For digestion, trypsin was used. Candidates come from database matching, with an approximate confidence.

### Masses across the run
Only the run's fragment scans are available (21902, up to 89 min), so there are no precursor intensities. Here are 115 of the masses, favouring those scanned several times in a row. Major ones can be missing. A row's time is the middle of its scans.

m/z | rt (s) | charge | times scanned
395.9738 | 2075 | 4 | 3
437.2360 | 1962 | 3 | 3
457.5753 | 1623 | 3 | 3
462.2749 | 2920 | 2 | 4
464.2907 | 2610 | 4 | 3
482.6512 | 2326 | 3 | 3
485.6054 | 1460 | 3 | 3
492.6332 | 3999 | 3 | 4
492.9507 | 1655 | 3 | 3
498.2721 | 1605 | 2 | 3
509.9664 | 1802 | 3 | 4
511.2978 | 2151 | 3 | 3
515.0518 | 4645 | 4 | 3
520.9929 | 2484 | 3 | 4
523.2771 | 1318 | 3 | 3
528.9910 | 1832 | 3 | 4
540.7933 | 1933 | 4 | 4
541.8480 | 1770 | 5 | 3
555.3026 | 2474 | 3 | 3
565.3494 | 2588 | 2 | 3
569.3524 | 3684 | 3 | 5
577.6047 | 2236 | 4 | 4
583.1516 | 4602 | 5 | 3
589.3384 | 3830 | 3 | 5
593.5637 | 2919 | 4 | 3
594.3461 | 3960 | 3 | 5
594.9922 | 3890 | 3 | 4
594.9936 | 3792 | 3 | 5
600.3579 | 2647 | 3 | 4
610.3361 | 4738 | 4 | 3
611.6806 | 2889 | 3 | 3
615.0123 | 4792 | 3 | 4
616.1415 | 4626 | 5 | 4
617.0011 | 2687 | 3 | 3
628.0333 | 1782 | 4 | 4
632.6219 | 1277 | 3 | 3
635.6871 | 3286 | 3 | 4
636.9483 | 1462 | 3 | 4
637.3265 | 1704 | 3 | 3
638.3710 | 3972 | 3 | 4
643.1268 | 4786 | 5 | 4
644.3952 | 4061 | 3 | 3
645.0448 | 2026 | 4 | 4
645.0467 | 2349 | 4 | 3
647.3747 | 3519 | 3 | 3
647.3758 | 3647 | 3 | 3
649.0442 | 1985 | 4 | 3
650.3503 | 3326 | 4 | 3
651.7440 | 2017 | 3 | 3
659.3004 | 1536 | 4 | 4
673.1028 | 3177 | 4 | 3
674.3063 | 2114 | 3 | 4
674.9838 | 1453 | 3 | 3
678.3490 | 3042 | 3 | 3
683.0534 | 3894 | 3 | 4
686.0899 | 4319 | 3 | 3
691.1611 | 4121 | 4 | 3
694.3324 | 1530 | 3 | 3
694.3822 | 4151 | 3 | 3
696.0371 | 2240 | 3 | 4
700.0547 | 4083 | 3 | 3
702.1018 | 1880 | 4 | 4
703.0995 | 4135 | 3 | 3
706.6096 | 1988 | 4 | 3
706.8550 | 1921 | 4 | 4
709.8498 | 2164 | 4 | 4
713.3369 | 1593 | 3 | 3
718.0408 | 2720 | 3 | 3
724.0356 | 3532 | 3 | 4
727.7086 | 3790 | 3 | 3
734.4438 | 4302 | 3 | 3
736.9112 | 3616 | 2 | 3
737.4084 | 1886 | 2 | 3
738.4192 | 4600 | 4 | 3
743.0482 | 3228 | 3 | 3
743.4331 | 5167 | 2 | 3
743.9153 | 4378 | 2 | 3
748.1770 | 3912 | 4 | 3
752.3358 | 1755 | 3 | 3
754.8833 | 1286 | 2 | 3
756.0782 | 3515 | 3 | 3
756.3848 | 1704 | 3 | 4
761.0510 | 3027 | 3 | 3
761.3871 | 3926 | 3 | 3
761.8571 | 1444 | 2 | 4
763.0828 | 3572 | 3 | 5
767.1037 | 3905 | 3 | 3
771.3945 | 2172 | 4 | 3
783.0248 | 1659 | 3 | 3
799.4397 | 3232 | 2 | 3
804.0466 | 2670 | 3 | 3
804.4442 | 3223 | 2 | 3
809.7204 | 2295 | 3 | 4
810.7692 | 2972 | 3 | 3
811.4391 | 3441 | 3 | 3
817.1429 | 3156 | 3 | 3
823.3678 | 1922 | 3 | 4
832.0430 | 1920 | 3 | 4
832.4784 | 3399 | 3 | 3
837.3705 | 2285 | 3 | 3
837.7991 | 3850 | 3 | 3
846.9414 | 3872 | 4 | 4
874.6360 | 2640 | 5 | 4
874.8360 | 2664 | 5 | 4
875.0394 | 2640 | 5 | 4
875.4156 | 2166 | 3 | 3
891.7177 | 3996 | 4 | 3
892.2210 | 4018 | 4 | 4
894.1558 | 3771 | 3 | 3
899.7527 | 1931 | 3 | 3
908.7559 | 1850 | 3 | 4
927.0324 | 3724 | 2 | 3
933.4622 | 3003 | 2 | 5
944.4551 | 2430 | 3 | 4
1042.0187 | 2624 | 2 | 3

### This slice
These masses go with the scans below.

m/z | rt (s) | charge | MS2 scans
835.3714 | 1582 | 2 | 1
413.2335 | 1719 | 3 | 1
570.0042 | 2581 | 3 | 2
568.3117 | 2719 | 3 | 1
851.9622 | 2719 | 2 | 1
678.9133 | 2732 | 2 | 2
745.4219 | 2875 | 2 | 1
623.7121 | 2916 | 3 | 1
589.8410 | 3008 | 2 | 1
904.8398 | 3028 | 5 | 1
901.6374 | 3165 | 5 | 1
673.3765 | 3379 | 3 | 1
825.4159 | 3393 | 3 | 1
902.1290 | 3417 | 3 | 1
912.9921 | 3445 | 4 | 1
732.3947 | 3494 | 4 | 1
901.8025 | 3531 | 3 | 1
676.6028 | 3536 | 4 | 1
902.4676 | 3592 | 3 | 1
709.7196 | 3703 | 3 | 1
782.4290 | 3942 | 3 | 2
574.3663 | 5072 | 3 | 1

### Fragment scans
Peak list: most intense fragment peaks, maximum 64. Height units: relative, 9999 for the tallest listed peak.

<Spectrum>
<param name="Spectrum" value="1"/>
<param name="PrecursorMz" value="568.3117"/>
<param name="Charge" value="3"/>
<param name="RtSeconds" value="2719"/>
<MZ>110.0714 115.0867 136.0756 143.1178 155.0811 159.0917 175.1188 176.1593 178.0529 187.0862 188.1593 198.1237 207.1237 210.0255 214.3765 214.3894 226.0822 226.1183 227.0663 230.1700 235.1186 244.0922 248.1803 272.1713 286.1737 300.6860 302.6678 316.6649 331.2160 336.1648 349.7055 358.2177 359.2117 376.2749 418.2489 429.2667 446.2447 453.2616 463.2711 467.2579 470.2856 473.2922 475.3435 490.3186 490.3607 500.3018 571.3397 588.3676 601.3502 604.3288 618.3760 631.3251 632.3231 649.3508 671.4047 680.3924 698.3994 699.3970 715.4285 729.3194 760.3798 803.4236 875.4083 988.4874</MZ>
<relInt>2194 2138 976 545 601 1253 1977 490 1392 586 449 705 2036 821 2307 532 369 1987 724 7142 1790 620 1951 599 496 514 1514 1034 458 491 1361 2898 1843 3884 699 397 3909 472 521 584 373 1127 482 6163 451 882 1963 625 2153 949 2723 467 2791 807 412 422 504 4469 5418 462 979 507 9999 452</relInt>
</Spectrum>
Peaks accounted for: y1 = 376.2749 | y2 = 490.3186 | y3 = 618.3760 | y4 = 715.4285 | y4++ = 358.2177 | b1 = 359.2117 | b2 = 446.2447 | b3 = 632.3231 | b4 = 760.3798 | b5 = 875.4083 | b6 = 988.4874 | y2-NH3 = 473.2922 | y3-NH3 = 601.3502 | y4-NH3 = 698.3994 | y4-NH3++ = 349.7055 | y6-H2O++ = 463.2711 | a1 = 331.2160 | a2 = 418.2489 | a3 = 604.3288 | internal PQ-CO = 198.1237 | internal PQ = 226.1183 | internal QD = 244.0922 | immonium W = 159.0917 | whole tag = 230.1700
Top candidate: (+229.16)-ESWQDLPQNK(+229.16)
Certainty: 99%
Not ruled out: -

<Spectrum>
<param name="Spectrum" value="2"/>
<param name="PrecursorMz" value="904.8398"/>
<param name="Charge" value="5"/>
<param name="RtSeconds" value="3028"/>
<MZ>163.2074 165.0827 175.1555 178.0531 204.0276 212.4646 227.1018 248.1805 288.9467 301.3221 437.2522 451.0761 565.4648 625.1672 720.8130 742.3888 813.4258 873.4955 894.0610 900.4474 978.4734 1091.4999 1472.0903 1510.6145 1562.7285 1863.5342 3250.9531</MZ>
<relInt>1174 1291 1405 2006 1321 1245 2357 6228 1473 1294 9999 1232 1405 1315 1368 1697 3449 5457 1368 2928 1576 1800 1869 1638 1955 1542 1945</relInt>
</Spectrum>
Peaks accounted for: y5 = 873.4955 | y5++ = 437.2522 | y14++ = 900.4474 | b5 = 742.3888 | b6 = 813.4258
Top candidate: (+229.16)-TPEGQAPEEIIM(+15.99)DQHEEIEAVEPEASAEQVDPRDEK(+229.16)
Certainty: 60%
Not ruled out: -

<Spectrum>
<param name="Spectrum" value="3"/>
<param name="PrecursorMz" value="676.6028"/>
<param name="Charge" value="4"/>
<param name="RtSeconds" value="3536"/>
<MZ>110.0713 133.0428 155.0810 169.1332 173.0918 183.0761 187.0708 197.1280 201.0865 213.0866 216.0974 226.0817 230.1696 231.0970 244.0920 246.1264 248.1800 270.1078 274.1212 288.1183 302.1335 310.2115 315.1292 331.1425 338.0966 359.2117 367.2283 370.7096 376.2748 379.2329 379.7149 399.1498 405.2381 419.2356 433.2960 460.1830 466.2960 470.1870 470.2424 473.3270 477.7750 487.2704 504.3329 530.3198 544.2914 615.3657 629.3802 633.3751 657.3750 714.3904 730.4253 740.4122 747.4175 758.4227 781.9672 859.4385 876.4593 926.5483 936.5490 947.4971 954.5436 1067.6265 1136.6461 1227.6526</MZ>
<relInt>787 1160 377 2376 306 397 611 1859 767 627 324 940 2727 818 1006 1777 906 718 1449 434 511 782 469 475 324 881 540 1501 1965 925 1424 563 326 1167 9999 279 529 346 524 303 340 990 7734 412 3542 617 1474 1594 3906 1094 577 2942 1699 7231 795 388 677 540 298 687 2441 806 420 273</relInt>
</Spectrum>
Peaks accounted for: y1 = 376.2748 | y2 = 433.2960 | y3 = 504.3329 | y4 = 633.3751 | y5 = 747.4175 | y6 = 876.4593 | y7 = 947.4971 | b1 = 359.2117 | b2 = 487.2704 | b3 = 544.2914 | b4 = 657.3750 | b5 = 758.4227 | b7 = 954.5436 | b8 = 1067.6265 | b9 = 1227.6526 | y4-H2O = 615.3657 | y6-NH3 = 859.4385 | b2-NH3 = 470.2424 | b5-H2O = 740.4122 | a4 = 629.3802 | a5 = 730.4253 | a7 = 926.5483 | internal PV-CO = 169.1332 | internal EA-CO = 173.0918 | internal EA-H2O = 183.0761 | internal GE = 187.0708 | internal PV = 197.1280 | internal EA = 201.0865 | internal ET-H2O = 213.0866 | internal EN-CO = 216.0974 | internal EN-H2O = 226.0817 | internal ET = 231.0970 | internal EN = 244.0920 | internal LC(+57.02)-CO = 246.1264 | internal GET-H2O = 270.1078 | internal LC(+57.02) = 274.1212 | internal GET = 288.1183 | internal TEA = 302.1335 | internal PVL = 310.2115 | internal AEN = 315.1292 | internal C(+57.02)IG = 331.1425 | internal C(+57.02)IGE = 460.1830 | immonium C(cam) = 133.0428 | whole tag = 230.1696
Top candidate: (+229.16)-EQGLTPVLC(+57.02)IGETEAENEAGK(+229.16)
Certainty: 99%
Not ruled out: -

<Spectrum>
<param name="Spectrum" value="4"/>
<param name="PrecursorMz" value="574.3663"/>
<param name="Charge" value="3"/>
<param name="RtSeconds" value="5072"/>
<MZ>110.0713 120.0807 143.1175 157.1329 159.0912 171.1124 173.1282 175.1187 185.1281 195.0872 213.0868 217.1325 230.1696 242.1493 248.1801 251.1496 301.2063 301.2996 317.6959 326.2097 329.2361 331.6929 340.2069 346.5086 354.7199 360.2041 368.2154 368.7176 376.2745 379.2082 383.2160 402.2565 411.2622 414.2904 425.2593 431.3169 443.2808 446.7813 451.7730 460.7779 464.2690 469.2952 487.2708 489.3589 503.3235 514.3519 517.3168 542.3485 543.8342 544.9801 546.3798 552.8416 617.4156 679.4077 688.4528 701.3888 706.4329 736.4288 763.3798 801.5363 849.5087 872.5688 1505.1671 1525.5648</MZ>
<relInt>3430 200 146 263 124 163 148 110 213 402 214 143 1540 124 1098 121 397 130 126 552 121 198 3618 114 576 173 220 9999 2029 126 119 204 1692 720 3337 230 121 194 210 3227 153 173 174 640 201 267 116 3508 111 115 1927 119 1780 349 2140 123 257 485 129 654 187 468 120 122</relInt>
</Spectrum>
Peaks accounted for: y1 = 376.2745 | y2 = 489.3589 | y3 = 546.3798 | y4 = 617.4156 | y5 = 688.4528 | y6 = 801.5363 | y7 = 872.5688 | b1 = 301.2063 | b2 = 414.2904 | b3 = 542.3485 | b4 = 679.4077 | b4++ = 340.2069 | b5 = 736.4288 | b5++ = 368.7176 | b6 = 849.5087 | b6++ = 425.2593 | b7++ = 460.7779 | b8++ = 517.3168 | b9++ = 552.8416 | b4-NH3++ = 331.6929 | b5-NH3++ = 360.2041 | b7-H2O++ = 451.7730 | b9-H2O++ = 543.8342 | a3 = 514.3519 | internal GL-CO = 143.1175 | internal LA-CO = 157.1329 | internal GL = 171.1124 | internal LA = 185.1281 | internal HG = 195.0872 | internal IQ = 242.1493 | internal IQH = 379.2082 | immonium H = 110.0713 | whole tag = 230.1696
Top candidate: (+229.16)-AIQHGLAIAAGIK(+229.16)
Certainty: 99%
Not ruled out: -

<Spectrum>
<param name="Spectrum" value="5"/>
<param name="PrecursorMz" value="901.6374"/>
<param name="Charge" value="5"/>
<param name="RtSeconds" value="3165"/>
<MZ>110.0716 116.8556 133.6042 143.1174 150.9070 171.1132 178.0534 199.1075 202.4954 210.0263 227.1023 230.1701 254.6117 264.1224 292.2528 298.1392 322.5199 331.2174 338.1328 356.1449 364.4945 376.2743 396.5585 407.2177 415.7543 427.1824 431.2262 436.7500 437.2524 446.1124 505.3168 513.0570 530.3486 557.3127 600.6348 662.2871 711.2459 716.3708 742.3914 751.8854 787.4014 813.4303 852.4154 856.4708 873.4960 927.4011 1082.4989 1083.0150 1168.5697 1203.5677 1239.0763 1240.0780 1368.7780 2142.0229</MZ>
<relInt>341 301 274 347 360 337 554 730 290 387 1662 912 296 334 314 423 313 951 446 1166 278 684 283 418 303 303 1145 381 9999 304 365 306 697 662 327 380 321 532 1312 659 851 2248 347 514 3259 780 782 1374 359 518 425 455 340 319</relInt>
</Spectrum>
Peaks accounted for: y1 = 376.2743 | y2 = 505.3168 | y5 = 873.4960 | y5++ = 437.2524 | y11++ = 751.8854 | y12++ = 787.4014 | y14+++ = 600.6348 | b1 = 331.2174 | b3 = 557.3127 | b5 = 742.3914 | b6 = 813.4303 | b9 = 1168.5697 | b17++ = 1082.4989 | b19++ = 1203.5677 | b20++ = 1239.0763 | y5-NH3 = 856.4708 | internal AV-CO = 143.1174 | internal AV = 171.1132 | internal PE-CO = 199.1075 | internal PE = 227.1023 | internal APE = 298.1392 | internal PEE-H2O = 338.1328 | internal PEE = 356.1449 | internal APEE = 427.1824 | immonium H = 110.0716 | whole tag = 230.1701
Top candidate: (+229.16)-TPEGQAPEEIIMDQHEEIEAVEPEASAEQVDPRDEK(+229.16)
Certainty: 90%
Not ruled out: -

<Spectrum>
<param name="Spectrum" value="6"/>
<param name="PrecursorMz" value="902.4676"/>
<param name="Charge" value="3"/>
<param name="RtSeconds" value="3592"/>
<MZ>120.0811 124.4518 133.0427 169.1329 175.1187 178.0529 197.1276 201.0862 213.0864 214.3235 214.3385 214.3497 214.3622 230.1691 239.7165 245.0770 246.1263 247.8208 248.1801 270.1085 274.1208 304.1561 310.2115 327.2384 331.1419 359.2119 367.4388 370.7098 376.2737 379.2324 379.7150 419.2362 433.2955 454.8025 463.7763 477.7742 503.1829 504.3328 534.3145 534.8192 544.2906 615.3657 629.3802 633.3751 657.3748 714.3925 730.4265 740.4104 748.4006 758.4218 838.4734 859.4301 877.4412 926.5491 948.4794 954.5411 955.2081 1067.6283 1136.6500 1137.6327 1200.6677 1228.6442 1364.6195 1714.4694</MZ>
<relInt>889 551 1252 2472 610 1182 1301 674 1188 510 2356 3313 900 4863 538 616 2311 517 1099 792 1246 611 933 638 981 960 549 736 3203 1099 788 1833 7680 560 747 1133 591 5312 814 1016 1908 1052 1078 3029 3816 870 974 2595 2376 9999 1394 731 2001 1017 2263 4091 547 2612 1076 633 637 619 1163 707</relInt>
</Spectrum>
Peaks accounted for: y1 = 376.2737 | y2 = 433.2955 | y3 = 504.3328 | y4 = 633.3751 | y5 = 748.4006 | y6 = 877.4412 | y7 = 948.4794 | b1 = 359.2119 | b3 = 544.2906 | b4 = 657.3748 | b5 = 758.4218 | b7 = 954.5411 | b8 = 1067.6283 | y4-H2O = 615.3657 | y6-H2O = 859.4301 | b5-H2O = 740.4104 | a4 = 629.3802 | a5 = 730.4265 | a7 = 926.5491 | internal PV-CO = 169.1329 | internal PV = 197.1276 | internal EA = 201.0862 | internal EN(+0.98) = 245.0770 | internal LC(+57.02)-CO = 246.1263 | internal LC(+57.02) = 274.1208 | internal PVL = 310.2115 | internal C(+57.02)IG = 331.1419 | immonium C(cam) = 133.0427 | whole tag = 230.1691
Top candidate: (+229.16)-EQGLTPVLC(+57.02)IGETEAEN(+0.98)EAGK(+229.16) isolated at M+1
Certainty: 90%
Not ruled out: -

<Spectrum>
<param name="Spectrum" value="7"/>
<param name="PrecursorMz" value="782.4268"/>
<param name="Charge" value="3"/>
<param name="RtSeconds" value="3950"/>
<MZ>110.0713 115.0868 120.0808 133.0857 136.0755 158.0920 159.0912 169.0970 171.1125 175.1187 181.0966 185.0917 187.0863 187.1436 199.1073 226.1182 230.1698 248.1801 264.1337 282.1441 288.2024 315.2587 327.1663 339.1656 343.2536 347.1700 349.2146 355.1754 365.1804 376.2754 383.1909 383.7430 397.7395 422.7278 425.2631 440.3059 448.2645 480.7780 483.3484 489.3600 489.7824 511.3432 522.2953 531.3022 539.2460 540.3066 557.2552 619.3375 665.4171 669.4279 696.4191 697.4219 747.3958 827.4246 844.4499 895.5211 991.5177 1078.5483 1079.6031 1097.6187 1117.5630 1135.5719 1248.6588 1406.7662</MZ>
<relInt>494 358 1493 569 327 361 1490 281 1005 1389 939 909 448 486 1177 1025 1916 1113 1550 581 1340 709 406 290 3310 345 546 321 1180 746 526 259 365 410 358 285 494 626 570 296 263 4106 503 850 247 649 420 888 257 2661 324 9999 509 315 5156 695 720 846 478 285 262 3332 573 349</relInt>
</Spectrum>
Peaks accounted for: y1 = 175.1187 | y2 = 288.2024 | y5 = 619.3375 | y6 = 747.3958 | y7 = 844.4499 | y7++ = 422.7278 | y8 = 991.5177 | y9 = 1078.5483 | y10 = 1135.5719 | y11 = 1248.6588 | b1 = 343.2536 | b2 = 440.3059 | b3 = 511.3432 | b4 = 697.4219 | b6 = 895.5211 | b8 = 1097.6187 | y1-NH3 = 158.0920 | y7-NH3 = 827.4246 | y10-H2O = 1117.5630 | b8-H2O = 1079.6031 | a1 = 315.2587 | a3 = 483.3484 | a4 = 669.4279 | internal PA = 169.0970 | internal IG = 171.1125 | internal PT-H2O = 181.0966 | internal PT = 199.1073 | internal PQ = 226.1182 | internal PQT = 327.1663 | internal PAW = 355.1754 | internal PQTTE = 557.2552 | immonium F = 120.0808 | immonium W = 159.0912 | whole tag = 230.1698
Top candidate: (+229.16)-LPAWPTTTIGSFPQTTEIR
Certainty: 99%
Not ruled out: -

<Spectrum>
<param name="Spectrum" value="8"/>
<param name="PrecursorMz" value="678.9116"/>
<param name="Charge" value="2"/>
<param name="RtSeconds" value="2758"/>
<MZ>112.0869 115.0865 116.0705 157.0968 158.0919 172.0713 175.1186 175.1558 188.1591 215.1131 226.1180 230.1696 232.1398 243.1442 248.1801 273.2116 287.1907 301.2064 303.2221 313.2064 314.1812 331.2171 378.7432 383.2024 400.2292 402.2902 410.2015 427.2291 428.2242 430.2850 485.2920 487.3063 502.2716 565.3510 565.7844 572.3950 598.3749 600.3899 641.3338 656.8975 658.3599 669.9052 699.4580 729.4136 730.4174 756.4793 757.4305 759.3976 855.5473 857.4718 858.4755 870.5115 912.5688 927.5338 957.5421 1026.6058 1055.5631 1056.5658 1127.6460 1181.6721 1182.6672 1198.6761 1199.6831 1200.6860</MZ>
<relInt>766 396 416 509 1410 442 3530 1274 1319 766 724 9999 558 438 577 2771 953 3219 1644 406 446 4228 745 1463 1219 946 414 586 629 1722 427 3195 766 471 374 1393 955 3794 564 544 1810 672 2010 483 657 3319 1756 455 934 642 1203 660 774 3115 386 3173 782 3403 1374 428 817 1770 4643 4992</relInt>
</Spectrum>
Peaks accounted for: y1 = 175.1186 | y2 = 232.1398 | y5 = 502.2716 | y7 = 658.3599 | y8 = 757.4305 | y9 = 870.5115 | y10 = 927.5338 | b1 = 331.2171 | b2 = 430.2850 | b3 = 487.3063 | b4 = 600.3899 | b5 = 699.4580 | b6 = 756.4793 | b7 = 855.5473 | b8 = 912.5688 | b9 = 1026.6058 | y1-NH3 = 158.0919 | y2-NH3 = 215.1131 | y3-NH3 = 314.1812 | y4-NH3 = 428.2242 | y7-NH3 = 641.3338 | a1 = 303.2221 | a2 = 402.2902 | a4 = 572.3950 | prec-H2O++ = 669.9052 | internal VG = 157.0968 | internal GN = 172.0713 | immonium R-NH3 = 112.0869 | whole tag = 230.1696
Top candidate: (+229.16)-TVGIVGVGNVGR
Certainty: 99%
Not ruled out: -
Probable co-eluting peptide: (+229.16)-APSIMQVPGAR (2+, m/z 678.39): y4 = 400.2292 | b3 = 485.2920 | b4 = 598.3749 | b5 = 729.4136 | b6 = 857.4718 | y10 = 1055.5631

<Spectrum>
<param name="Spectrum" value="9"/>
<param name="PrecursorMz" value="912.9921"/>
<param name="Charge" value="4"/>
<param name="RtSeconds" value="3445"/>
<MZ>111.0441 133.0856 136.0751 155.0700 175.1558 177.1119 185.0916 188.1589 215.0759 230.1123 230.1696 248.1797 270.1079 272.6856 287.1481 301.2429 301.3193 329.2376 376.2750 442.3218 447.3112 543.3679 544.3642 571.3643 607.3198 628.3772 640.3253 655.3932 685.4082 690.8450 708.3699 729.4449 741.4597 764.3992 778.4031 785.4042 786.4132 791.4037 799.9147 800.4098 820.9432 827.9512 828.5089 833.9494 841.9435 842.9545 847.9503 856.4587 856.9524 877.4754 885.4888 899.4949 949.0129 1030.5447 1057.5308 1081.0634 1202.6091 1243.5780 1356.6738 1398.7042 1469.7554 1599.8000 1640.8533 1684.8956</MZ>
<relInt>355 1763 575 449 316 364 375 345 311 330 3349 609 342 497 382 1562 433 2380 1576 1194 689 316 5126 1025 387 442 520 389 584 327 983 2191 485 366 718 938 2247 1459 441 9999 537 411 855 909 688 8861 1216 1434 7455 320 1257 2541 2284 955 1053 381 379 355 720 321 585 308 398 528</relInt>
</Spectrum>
Peaks accounted for: no assignments
Top candidate: unknown

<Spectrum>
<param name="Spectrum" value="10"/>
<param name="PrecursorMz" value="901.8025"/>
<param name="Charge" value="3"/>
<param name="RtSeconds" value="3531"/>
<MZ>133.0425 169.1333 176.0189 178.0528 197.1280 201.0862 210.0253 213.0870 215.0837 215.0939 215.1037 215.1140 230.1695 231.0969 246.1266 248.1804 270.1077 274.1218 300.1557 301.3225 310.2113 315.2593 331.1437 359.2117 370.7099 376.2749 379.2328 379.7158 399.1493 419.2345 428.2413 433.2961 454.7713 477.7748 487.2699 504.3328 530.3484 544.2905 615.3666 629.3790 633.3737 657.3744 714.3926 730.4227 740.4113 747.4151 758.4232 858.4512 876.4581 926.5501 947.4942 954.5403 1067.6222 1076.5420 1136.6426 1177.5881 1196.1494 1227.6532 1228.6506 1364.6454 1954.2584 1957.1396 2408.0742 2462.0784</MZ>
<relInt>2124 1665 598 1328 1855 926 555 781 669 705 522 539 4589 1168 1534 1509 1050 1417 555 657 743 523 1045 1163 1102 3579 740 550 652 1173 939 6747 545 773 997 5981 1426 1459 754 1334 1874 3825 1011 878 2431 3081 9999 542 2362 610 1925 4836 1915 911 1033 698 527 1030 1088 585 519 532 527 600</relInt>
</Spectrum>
Same neutral mass as scan 3, at another charge and at about the same time. Recurring here: that scan's b9, y1, y2, y3, y4, y5, y6 and y7.
Peaks accounted for: y1 = 376.2749 | y2 = 433.2961 | y3 = 504.3328 | y4 = 633.3737 | y5 = 747.4151 | y6 = 876.4581 | y7 = 947.4942 | y8 = 1076.5420 | y9 = 1177.5881 | b1 = 359.2117 | b2 = 487.2699 | b3 = 544.2905 | b4 = 657.3744 | b5 = 758.4232 | b7 = 954.5403 | b8 = 1067.6222 | b9 = 1227.6532 | y4-H2O = 615.3666 | y6-H2O = 858.4512 | b5-H2O = 740.4113 | a4 = 629.3790 | a5 = 730.4227 | a7 = 926.5501 | internal PV-CO = 169.1333 | internal PV = 197.1280 | internal EA = 201.0862 | internal ET-H2O = 213.0870 | internal ET = 231.0969 | internal LC(+57.02)-CO = 246.1266 | internal LC(+57.02) = 274.1218 | internal IGE = 300.1557 | internal PVL = 310.2113 | internal C(+57.02)IG = 331.1437 | immonium C(cam) = 133.0425 | whole tag = 230.1695 | b9 isotope = 1228.6506
Top candidate: (+229.16)-EQGLTPVLC(+57.02)IGETEAENEAGK(+229.16)
Certainty: 99%
Not ruled out: -

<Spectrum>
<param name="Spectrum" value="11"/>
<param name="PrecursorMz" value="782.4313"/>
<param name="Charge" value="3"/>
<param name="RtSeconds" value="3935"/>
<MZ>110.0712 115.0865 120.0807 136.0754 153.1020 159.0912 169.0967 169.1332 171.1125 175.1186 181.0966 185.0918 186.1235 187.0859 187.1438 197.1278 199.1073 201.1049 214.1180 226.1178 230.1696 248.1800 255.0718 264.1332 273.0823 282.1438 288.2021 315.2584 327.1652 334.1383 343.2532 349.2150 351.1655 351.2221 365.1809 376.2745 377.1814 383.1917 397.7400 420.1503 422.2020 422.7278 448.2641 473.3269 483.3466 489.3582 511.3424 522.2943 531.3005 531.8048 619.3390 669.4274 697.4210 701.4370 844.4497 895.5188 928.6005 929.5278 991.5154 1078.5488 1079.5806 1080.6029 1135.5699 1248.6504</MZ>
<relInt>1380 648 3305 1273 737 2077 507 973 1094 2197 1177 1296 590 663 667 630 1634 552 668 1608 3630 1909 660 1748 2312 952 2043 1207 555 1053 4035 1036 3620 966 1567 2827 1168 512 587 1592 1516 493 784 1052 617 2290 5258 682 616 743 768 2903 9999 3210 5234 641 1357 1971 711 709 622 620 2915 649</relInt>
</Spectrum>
Same precursor as scan 7 and at about the same time. Recurring here: scan 7's y2, y5, y7, y7++, y8, y9, y10 and y11.
Peaks accounted for: y1 = 175.1186 | y2 = 288.2021 | y5 = 619.3390 | y7 = 844.4497 | y7++ = 422.7278 | y8 = 991.5154 | y9 = 1078.5488 | y10 = 1135.5699 | y11 = 1248.6504 | b1 = 343.2532 | b3 = 511.3424 | b4 = 697.4210 | b6 = 895.5188 | a1 = 315.2584 | a3 = 483.3466 | a4 = 669.4274 | internal PA = 169.0967 | internal IG = 171.1125 | internal PT-H2O = 181.0966 | internal PT = 199.1073 | internal PQ = 226.1178 | internal PQT = 327.1652 | immonium F = 120.0807 | immonium W = 159.0912 | whole tag = 230.1696
Top candidate: (+229.16)-LPAWPTTTIGSFPQTTEIR
Certainty: 99%
Not ruled out: -

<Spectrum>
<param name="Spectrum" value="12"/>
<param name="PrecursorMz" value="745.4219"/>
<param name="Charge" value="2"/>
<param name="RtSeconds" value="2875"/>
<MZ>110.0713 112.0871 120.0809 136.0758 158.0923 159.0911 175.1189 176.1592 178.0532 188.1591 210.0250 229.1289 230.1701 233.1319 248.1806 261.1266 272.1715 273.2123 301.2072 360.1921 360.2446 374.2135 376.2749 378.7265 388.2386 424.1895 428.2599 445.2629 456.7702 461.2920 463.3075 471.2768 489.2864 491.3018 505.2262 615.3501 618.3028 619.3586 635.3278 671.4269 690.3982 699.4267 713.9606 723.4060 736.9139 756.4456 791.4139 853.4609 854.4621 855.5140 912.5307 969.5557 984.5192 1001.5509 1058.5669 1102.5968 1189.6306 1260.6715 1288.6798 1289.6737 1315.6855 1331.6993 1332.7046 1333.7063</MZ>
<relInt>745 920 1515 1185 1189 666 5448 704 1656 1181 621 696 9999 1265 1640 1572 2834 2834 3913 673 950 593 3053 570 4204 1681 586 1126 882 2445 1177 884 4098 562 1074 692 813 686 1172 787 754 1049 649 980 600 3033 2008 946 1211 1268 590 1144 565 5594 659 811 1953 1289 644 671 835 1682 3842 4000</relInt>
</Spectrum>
Peaks accounted for: y1 = 175.1189 | y4 = 374.2135 | y7 = 635.3278 | y9 = 791.4139 | y11 = 1001.5509 | y12 = 1102.5968 | y13 = 1189.6306 | b1 = 301.2072 | b2 = 388.2386 | b3 = 489.2864 | b5 = 699.4267 | b6 = 756.4456 | b7 = 855.5140 | b8 = 912.5307 | b9 = 969.5557 | y1-NH3 = 158.0923 | y2-NH3 = 229.1289 | y7-NH3 = 618.3028 | y11-NH3 = 984.5192 | b3-H2O = 471.2768 | a1 = 273.2123 | a2 = 360.2446 | a3 = 461.2920 | a5 = 671.4269 | immonium R-NH3 = 112.0871 | immonium F = 120.0809 | whole tag = 230.1701
Top candidate: (+229.16)-ASTPLGVGGFGAAR
Certainty: 99%
Not ruled out: -

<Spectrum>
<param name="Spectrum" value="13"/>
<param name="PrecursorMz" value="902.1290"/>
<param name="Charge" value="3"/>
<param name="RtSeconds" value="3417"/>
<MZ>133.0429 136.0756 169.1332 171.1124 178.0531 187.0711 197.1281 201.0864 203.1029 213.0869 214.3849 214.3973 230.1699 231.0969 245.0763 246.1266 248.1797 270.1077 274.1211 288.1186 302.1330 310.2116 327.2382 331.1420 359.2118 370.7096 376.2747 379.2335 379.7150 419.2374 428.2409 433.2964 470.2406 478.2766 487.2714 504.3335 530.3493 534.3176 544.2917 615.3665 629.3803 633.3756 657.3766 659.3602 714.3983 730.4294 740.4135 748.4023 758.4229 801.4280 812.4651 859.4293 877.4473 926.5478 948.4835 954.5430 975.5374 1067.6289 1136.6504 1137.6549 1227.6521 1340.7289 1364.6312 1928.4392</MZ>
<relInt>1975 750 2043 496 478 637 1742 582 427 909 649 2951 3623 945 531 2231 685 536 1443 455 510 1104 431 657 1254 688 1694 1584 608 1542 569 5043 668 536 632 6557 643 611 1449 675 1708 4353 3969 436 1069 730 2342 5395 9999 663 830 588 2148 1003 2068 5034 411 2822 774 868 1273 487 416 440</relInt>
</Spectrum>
Against scan 10, this peptide measures about 0.98 Da heavier. Recurring here: scan 10's b5, b7, b8, b9, y1, y2, y3 and y4. Shifted by that mass: scan 10's y5 to 748.4023, y6 to 877.4473, y7 to 948.4835.
Peaks accounted for: y1 = 376.2747 | y2 = 433.2964 | y3 = 504.3335 | y4 = 633.3756 | y5 = 748.4023 | y6 = 877.4473 | y7 = 948.4835 | y11 = 1364.6312 | b1 = 359.2118 | b2 = 487.2714 | b3 = 544.2917 | b4 = 657.3766 | b5 = 758.4229 | b7 = 954.5430 | b8 = 1067.6289 | b9 = 1227.6521 | y4-H2O = 615.3665 | y6-H2O = 859.4293 | b2-NH3 = 470.2406 | b5-H2O = 740.4135 | a4 = 629.3803 | a5 = 730.4294 | a7 = 926.5478 | internal PV-CO = 169.1332 | internal GL = 171.1124 | internal GE = 187.0711 | internal PV = 197.1281 | internal EA = 201.0864 | internal ET-CO = 203.1029 | internal ET-H2O = 213.0869 | internal ET = 231.0969 | internal EN(+0.98) = 245.0763 | internal LC(+57.02)-CO = 246.1266 | internal GET-H2O = 270.1077 | internal LC(+57.02) = 274.1211 | internal GET = 288.1186 | internal TEA = 302.1330 | internal PVL = 310.2116 | internal C(+57.02)IG = 331.1420 | immonium C(cam) = 133.0429 | whole tag = 230.1699
Top candidate: (+229.16)-EQGLTPVLC(+57.02)IGETEAEN(+0.98)EAGK(+229.16)
Certainty: 99%
Not ruled out: -

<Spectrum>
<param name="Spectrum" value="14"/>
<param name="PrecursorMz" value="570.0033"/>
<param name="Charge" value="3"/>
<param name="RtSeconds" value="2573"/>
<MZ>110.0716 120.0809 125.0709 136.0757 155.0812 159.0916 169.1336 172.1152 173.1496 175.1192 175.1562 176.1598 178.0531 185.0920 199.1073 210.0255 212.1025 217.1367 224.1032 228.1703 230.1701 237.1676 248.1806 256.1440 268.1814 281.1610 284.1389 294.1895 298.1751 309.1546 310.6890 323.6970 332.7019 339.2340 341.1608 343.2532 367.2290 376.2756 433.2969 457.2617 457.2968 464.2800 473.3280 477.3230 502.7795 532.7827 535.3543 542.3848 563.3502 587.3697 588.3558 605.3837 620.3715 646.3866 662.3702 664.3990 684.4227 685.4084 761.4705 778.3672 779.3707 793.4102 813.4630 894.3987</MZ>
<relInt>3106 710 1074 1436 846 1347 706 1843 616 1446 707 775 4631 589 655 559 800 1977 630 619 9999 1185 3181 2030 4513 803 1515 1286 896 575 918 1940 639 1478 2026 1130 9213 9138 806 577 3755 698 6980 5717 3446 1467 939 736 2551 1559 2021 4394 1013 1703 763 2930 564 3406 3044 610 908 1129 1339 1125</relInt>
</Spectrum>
Peaks accounted for: y1 = 376.2756 | y2 = 477.3230 | y3 = 605.3837 | y5 = 761.4705 | b1 = 367.2290 | b2 = 464.2800 | b3 = 563.3502 | b4 = 664.3990 | b4++ = 332.7019 | b7++ = 502.7795 | y3-H2O = 587.3697 | y3-NH3 = 588.3558 | y3-H2O++ = 294.1895 | b4-H2O = 646.3866 | b4-H2O++ = 323.6970 | a1 = 339.2340 | a3 = 535.3543 | internal TP = 199.1073 | internal PW-CO = 256.1440 | internal PW = 284.1389 | internal PVT = 298.1751 | internal PWG = 341.1608 | immonium H = 110.0716 | immonium W = 159.0916 | whole tag = 230.1701
Top candidate: (+229.16)-HPVTPWGVQTK(+229.16)
Certainty: 99%
Not ruled out: -

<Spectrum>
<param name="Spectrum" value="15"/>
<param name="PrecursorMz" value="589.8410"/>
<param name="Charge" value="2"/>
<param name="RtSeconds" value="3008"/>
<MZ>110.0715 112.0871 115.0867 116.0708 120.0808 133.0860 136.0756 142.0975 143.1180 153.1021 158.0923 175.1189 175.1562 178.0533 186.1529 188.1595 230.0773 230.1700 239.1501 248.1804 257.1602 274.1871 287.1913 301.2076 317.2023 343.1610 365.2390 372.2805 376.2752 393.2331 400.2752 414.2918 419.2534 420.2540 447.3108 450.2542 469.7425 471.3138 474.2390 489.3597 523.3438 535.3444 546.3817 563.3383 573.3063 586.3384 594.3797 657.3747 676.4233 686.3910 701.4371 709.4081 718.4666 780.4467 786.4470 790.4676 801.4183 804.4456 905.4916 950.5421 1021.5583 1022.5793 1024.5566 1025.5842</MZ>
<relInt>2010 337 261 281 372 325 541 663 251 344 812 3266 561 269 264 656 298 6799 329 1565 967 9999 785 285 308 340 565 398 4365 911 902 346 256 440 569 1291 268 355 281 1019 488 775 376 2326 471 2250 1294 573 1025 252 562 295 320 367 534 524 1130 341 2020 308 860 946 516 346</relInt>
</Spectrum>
Peaks accounted for: y1 = 175.1189 | y2 = 274.1871 | y7 = 786.4470 | b1 = 393.2331 | b2 = 450.2542 | b3 = 563.3383 | b4 = 676.4233 | b5 = 790.4676 | b6 = 905.4916 | y1-NH3 = 158.0923 | y2-NH3 = 257.1602 | a1 = 365.2390 | a3 = 535.3444 | internal ND = 230.0773 | internal LND = 343.1610 | immonium R-NH3 = 112.0871 | immonium Y = 136.0756 | whole tag = 230.1700
Top candidate: (+229.16)-YGLLNDVR
Certainty: 99%
Not ruled out: -

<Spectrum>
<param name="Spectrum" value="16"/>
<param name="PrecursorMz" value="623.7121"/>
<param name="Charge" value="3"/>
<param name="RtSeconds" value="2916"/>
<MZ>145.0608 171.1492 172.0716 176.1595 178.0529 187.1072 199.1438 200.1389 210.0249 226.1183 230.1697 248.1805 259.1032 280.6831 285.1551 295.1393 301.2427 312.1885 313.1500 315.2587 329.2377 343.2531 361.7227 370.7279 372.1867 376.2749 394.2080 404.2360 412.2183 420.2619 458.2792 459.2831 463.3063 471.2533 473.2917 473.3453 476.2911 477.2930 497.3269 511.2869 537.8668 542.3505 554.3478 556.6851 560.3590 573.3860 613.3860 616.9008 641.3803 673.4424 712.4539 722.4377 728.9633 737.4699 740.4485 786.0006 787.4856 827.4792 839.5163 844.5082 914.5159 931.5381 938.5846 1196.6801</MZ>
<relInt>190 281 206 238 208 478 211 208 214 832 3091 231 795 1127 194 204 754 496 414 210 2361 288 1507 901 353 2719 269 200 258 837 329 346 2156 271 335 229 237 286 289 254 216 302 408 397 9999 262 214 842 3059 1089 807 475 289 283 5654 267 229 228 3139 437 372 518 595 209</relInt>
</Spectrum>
Peaks accounted for: y1 = 376.2749 | y2 = 463.3063 | y3 = 560.3590 | y3++ = 280.6831 | y4 = 673.4424 | y5 = 787.4856 | y6 = 844.5082 | y7 = 931.5381 | b1 = 329.2377 | b3 = 497.3269 | b4 = 554.3478 | b5 = 641.3803 | b6 = 740.4485 | b7 = 839.5163 | b8 = 938.5846 | b11 = 1196.6801 | y3-H2O = 542.3505 | y6-NH3 = 827.4792 | y7-NH3 = 914.5159 | b6-H2O = 722.4377 | a1 = 301.2427 | a5 = 613.3860 | a6 = 712.4539 | internal GS = 145.0608 | internal VV-CO = 171.1492 | internal GN = 172.0716 | internal SV = 187.1072 | internal VV = 199.1438 | internal PAG = 226.1183 | internal SGN = 259.1032 | internal GNL = 285.1551 | internal PAGS = 313.1500 | internal SGNL = 372.1867 | internal NLPS = 412.2183 | internal PAGSVV = 511.2869 | whole tag = 230.1697
Top candidate: (+229.16)-VPAGSVVVSGNLPSK(+229.16)
Certainty: 99%
Not ruled out: -

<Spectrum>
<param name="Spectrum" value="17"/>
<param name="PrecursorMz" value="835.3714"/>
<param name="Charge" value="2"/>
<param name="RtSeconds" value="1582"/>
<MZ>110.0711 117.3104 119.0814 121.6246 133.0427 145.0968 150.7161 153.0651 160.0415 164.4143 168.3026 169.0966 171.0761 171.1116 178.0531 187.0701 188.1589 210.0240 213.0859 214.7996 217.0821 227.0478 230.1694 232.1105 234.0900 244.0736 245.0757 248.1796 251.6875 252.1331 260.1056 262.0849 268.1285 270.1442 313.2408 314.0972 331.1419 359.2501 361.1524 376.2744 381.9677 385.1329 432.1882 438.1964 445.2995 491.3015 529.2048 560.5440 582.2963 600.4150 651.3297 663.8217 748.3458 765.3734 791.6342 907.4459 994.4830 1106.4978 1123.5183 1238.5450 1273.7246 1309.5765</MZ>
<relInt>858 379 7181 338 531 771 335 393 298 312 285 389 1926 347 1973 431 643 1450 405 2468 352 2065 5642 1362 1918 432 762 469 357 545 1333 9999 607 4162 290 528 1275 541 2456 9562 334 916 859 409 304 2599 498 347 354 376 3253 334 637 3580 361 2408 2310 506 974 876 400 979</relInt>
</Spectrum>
Peaks accounted for: no assignments
Top candidate: no peptide assigned

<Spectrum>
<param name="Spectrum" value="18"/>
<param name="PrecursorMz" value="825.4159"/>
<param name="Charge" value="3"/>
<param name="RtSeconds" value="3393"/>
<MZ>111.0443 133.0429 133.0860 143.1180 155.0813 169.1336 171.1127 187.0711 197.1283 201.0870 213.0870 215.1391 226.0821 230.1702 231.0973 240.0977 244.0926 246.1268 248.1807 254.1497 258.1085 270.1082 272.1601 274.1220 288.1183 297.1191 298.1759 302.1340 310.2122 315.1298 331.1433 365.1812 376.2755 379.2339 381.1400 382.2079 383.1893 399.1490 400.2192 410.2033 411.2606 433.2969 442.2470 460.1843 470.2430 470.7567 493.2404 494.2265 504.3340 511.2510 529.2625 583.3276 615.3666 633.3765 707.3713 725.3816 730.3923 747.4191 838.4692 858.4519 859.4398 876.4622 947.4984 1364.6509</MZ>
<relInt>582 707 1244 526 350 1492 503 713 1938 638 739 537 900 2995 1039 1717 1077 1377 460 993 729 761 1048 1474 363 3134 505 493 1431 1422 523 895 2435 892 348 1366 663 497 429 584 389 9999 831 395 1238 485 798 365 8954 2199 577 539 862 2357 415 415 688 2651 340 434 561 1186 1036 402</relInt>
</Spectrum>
Relative to scan 3, this peptide measures about 229.16 Da lighter. The peaks in common include that scan's y1, y2, y3, y4, y5, y6 and y7. Moved by the same mass: that scan's b2 to 258.1085, b3 to 315.1298, b5 to 529.2625, b7 to 725.3816, b8 to 838.4692.
Peaks accounted for: y1 = 376.2755 | y2 = 433.2969 | y3 = 504.3340 | y4 = 633.3765 | y5 = 747.4191 | y6 = 876.4622 | y7 = 947.4984 | b2 = 258.1085 | b3 = 315.1298 | b5 = 529.2625 | b7 = 725.3816 | b8 = 838.4692 | y4-H2O = 615.3666 | y5-NH3 = 730.3923 | y6-H2O = 858.4519 | y6-NH3 = 859.4398 | b2-H2O = 240.0977 | b3-H2O = 297.1191 | b4-H2O = 410.2033 | b5-H2O = 511.2510 | b7-H2O = 707.3713 | internal GL-CO = 143.1180 | internal PV-CO = 169.1336 | internal GL = 171.1127 | internal GE = 187.0711 | internal PV = 197.1283 | internal EA = 201.0870 | internal ET-H2O = 213.0870 | internal LT = 215.1391 | internal EN-H2O = 226.0821 | internal ET = 231.0973 | internal EN = 244.0926 | internal LC(+57.02)-CO = 246.1268 | internal GLT-H2O = 254.1497 | internal GET-H2O = 270.1082 | internal GLT = 272.1601 | internal LC(+57.02) = 274.1220 | internal GET = 288.1183 | internal TPV = 298.1759 | internal TEA = 302.1340 | internal PVL = 310.2122 | internal C(+57.02)IG = 331.1433 | internal QGLT = 400.2192 | internal LTPV = 411.2606 | internal C(+57.02)IGE = 460.1843 | internal PVLC(+57.02) = 470.2430 | internal PVLC(+57.02)I = 583.3276 | immonium C(cam) = 133.0429 | whole tag = 230.1702
Top candidate: EQGLTPVLC(+57.02)IGETEAENEAGK(+229.16)
Certainty: 99%
Not ruled out: -

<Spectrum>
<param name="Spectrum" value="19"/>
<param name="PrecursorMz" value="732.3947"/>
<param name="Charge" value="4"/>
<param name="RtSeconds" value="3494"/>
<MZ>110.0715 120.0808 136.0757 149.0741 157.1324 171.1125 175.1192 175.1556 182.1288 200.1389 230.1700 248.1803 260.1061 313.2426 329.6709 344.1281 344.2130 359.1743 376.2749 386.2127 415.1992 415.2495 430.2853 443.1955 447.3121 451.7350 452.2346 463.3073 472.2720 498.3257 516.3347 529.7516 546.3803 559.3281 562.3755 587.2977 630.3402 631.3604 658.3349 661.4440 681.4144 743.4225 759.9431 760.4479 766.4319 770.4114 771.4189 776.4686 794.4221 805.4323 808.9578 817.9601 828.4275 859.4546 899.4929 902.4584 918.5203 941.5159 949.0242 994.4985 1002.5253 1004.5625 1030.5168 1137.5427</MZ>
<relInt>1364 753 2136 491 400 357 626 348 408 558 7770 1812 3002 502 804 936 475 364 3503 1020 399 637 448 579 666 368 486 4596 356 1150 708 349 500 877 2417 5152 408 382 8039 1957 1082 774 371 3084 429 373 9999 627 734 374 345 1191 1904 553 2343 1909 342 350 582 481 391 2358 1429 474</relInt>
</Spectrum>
Peaks accounted for: y1 = 376.2749 | y2 = 463.3073 | y3 = 562.3755 | y4 = 661.4440 | y5 = 776.4686 | y7 = 1004.5625 | y8++ = 681.4144 | y10++ = 760.4479 | y11++ = 817.9601 | y12++ = 899.4929 | y13++ = 949.0242 | b1 = 344.2130 | b2 = 415.2495 | b3 = 472.2720 | b4 = 587.2977 | b5 = 658.3349 | b6 = 771.4189 | b7 = 902.4584 | b8 = 1030.5168 | y11-H2O++ = 808.9578 | a5 = 630.3402 | a6 = 743.4225 | a8 = 1002.5253 | internal MQ = 260.1061 | internal PMD = 344.1281 | internal MQV = 359.1743 | internal PMDV = 443.1955 | internal GTK(+229.16)-H2O = 498.3257 | internal GTK(+229.16) = 516.3347 | internal DGTK(+229.16) = 631.3604 | immonium Y = 136.0757 | whole tag = 230.1700
Top candidate: (+229.16)-NAGDAIMQVYDGTK(+229.16)PMDVVSK(+229.16)
Certainty: 99%
Not ruled out: -

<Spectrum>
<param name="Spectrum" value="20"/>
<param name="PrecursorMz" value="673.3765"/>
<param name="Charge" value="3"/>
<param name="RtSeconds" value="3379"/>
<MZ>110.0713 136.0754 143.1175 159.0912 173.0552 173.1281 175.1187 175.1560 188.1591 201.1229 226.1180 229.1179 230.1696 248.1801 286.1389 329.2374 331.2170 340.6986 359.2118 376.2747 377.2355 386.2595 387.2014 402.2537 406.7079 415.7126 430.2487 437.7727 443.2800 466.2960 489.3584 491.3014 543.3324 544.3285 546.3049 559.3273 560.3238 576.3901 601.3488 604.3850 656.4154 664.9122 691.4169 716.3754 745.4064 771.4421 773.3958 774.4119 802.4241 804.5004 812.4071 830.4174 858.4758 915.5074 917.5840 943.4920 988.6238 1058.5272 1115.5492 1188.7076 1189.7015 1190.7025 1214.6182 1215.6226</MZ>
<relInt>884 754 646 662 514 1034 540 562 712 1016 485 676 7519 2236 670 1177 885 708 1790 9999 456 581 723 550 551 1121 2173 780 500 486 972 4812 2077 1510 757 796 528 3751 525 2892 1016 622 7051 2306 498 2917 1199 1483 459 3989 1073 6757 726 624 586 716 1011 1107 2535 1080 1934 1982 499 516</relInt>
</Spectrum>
Peaks accounted for: y1 = 376.2747 | y2 = 491.3014 | y3 = 604.3850 | y4 = 691.4169 | y5 = 804.5004 | y9 = 1188.7076 | b1 = 329.2374 | b2 = 386.2595 | b3 = 443.2800 | b4 = 544.3285 | b5 = 601.3488 | b6 = 716.3754 | b7 = 773.3958 | b8 = 830.4174 | b10 = 1058.5272 | b11 = 1115.5492 | b12 = 1214.6182 | b8-H2O = 812.4071 | a7 = 745.4064 | a8 = 802.4241 | internal GD = 173.0552 | internal IS-CO = 173.1281 | internal IS = 201.1229 | internal ID = 229.1179 | internal GID = 286.1389 | whole tag = 230.1696 | b12 isotope = 1215.6226
Top candidate: (+229.16)-VGGTGDGGIDGVISLDK(+229.16)
Certainty: 99%
Not ruled out: -

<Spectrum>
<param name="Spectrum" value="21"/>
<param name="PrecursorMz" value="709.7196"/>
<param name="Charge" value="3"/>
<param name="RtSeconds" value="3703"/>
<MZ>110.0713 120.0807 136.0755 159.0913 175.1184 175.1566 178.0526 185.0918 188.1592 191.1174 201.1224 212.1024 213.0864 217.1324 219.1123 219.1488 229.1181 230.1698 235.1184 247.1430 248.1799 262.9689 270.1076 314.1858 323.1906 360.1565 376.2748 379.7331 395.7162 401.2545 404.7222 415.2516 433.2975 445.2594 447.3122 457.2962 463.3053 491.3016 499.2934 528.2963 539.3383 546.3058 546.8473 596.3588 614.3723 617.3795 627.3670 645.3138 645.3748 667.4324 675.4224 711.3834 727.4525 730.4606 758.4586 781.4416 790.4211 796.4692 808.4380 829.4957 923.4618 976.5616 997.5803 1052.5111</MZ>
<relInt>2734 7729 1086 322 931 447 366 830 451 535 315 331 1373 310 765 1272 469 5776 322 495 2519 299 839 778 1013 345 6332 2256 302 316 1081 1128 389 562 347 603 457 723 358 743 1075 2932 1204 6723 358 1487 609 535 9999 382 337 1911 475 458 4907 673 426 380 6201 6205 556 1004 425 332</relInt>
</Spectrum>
Peaks accounted for: y1 = 376.2748 | y2 = 539.3383 | y3 = 596.3588 | y4 = 711.3834 | y5 = 808.4380 | y5++ = 404.7222 | y6 = 923.4618 | y7 = 1052.5111 | b3 = 445.2594 | b4 = 546.3058 | b5 = 645.3748 | b6 = 758.4586 | b7 = 829.4957 | b8 = 976.5616 | y5-H2O = 790.4211 | y5-H2O++ = 395.7162 | b4-H2O = 528.2963 | b5-H2O = 627.3670 | a5 = 617.3795 | a6 = 730.4606 | internal DP-CO = 185.0918 | internal AF-CO = 191.1174 | internal TV = 201.1224 | internal DP = 213.0864 | internal AF = 219.1123 | internal FV-CO = 219.1488 | internal VE = 229.1181 | internal FV = 247.1430 | internal PDG = 270.1076 | internal TTVI = 415.2516 | immonium F = 120.0807 | immonium Y = 136.0755 | whole tag = 230.1698
Top candidate: (+229.16)-GGTTVIAFVEDPDGYK(+229.16)
Certainty: 99%
Not ruled out: -

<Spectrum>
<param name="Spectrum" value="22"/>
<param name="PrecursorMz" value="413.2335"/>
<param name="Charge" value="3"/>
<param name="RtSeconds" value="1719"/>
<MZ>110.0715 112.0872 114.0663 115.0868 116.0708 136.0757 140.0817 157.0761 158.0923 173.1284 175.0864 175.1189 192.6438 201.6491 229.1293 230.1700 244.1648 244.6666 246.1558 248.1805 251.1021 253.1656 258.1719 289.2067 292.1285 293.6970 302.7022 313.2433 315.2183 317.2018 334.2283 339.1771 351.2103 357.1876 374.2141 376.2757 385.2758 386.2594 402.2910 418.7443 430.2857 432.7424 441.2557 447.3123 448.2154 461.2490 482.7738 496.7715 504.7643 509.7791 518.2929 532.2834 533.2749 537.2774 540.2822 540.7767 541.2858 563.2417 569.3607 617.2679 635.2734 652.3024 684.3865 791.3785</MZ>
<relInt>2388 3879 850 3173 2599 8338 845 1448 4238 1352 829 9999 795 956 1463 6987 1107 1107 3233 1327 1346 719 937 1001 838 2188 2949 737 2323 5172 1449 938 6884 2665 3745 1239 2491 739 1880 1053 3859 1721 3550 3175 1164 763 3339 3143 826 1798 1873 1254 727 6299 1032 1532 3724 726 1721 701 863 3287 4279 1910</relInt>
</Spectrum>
Peaks accounted for: y1 = 175.1189 | y2 = 246.1558 | y3 = 374.2141 | y4 = 537.2774 | y5 = 652.3024 | y7++ = 461.2490 | b1 = 317.2018 | b2 = 430.2857 | b3++ = 293.6970 | b4++ = 351.2103 | b5++ = 432.7424 | b6++ = 496.7715 | y1-NH3 = 158.0923 | y2-NH3 = 229.1293 | y3-NH3 = 357.1876 | y5-NH3 = 635.2734 | y6-NH3 = 791.3785 | b3-NH3 = 569.3607 | b4-NH3 = 684.3865 | a1 = 289.2067 | a2 = 402.2910 | internal YQ = 292.1285 | immonium R-NH3 = 112.0872 | immonium Y = 136.0757 | whole tag = 230.1700
Top candidate: (+229.16)-SIRDYQAR
Certainty: 99%
Not ruled out: -

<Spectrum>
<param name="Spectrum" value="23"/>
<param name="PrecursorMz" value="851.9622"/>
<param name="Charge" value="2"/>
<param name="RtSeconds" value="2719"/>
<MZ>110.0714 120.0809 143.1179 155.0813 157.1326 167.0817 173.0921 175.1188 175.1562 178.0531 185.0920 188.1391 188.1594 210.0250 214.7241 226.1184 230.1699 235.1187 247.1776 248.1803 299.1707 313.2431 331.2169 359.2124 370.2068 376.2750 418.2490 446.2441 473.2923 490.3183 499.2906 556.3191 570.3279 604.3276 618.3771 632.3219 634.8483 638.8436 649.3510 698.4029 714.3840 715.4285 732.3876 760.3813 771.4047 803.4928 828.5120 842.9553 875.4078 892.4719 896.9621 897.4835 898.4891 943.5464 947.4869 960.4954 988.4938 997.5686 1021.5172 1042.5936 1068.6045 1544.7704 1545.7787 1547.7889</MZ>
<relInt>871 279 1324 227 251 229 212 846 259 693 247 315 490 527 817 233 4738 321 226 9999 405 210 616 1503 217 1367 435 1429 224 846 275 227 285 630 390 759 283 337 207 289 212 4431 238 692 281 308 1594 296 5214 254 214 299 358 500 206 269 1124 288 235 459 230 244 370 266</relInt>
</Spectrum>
Same neutral mass as scan 1, in a different charge state and at about the same time. Recurring here: that scan's b3, b4, b5, b6, y1, y2, y3 and y4.
Peaks accounted for: y1 = 376.2750 | y2 = 490.3183 | y3 = 618.3771 | y4 = 715.4285 | y5 = 828.5120 | y6 = 943.5464 | b1 = 359.2124 | b2 = 446.2441 | b3 = 632.3219 | b4 = 760.3813 | b5 = 875.4078 | b6 = 988.4938 | y2-NH3 = 473.2923 | y4-NH3 = 698.4029 | a1 = 331.2169 | a2 = 418.2490 | a3 = 604.3276 | a4 = 732.3876 | a6 = 960.4954 | prec-H2O++ = 842.9553 | internal PQ = 226.1184 | whole tag = 230.1699
Top candidate: (+229.16)-ESWQDLPQNK(+229.16)
Certainty: 99%
Not ruled out: -

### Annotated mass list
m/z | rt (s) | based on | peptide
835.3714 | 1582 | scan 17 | no label
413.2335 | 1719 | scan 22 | (+229.16)-SIRDYQAR
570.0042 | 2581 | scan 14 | (+229.16)-HPVTPWGVQTK(+229.16)
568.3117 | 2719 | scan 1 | (+229.16)-ESWQDLPQNK(+229.16)
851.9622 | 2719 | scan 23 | (+229.16)-ESWQDLPQNK(+229.16)
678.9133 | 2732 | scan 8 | (+229.16)-TVGIVGVGNVGR
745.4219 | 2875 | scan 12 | (+229.16)-ASTPLGVGGFGAAR
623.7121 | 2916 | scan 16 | (+229.16)-VPAGSVVVSGNLPSK(+229.16)
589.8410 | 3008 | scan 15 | (+229.16)-YGLLNDVR
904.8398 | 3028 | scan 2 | (+229.16)-TPEGQAPEEIIM(+15.99)DQHEEIEAVEPEASAEQVDPRDEK(+229.16) (uncertain)
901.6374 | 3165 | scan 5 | (+229.16)-TPEGQAPEEIIMDQHEEIEAVEPEASAEQVDPRDEK(+229.16)
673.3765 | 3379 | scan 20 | (+229.16)-VGGTGDGGIDGVISLDK(+229.16)
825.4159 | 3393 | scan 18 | EQGLTPVLC(+57.02)IGETEAENEAGK(+229.16)
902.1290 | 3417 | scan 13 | (+229.16)-EQGLTPVLC(+57.02)IGETEAEN(+0.98)EAGK(+229.16)
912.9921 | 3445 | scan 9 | no label
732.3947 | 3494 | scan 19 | (+229.16)-NAGDAIMQVYDGTK(+229.16)PMDVVSK(+229.16)
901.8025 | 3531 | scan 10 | (+229.16)-EQGLTPVLC(+57.02)IGETEAENEAGK(+229.16)
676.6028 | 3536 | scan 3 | (+229.16)-EQGLTPVLC(+57.02)IGETEAENEAGK(+229.16)
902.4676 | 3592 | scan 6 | (+229.16)-EQGLTPVLC(+57.02)IGETEAEN(+0.98)EAGK(+229.16) isolated at M+1
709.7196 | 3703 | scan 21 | (+229.16)-GGTTVIAFVEDPDGYK(+229.16)
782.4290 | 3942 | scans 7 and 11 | (+229.16)-LPAWPTTTIGSFPQTTEIR
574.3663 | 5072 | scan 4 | (+229.16)-AIQHGLAIAAGIK(+229.16)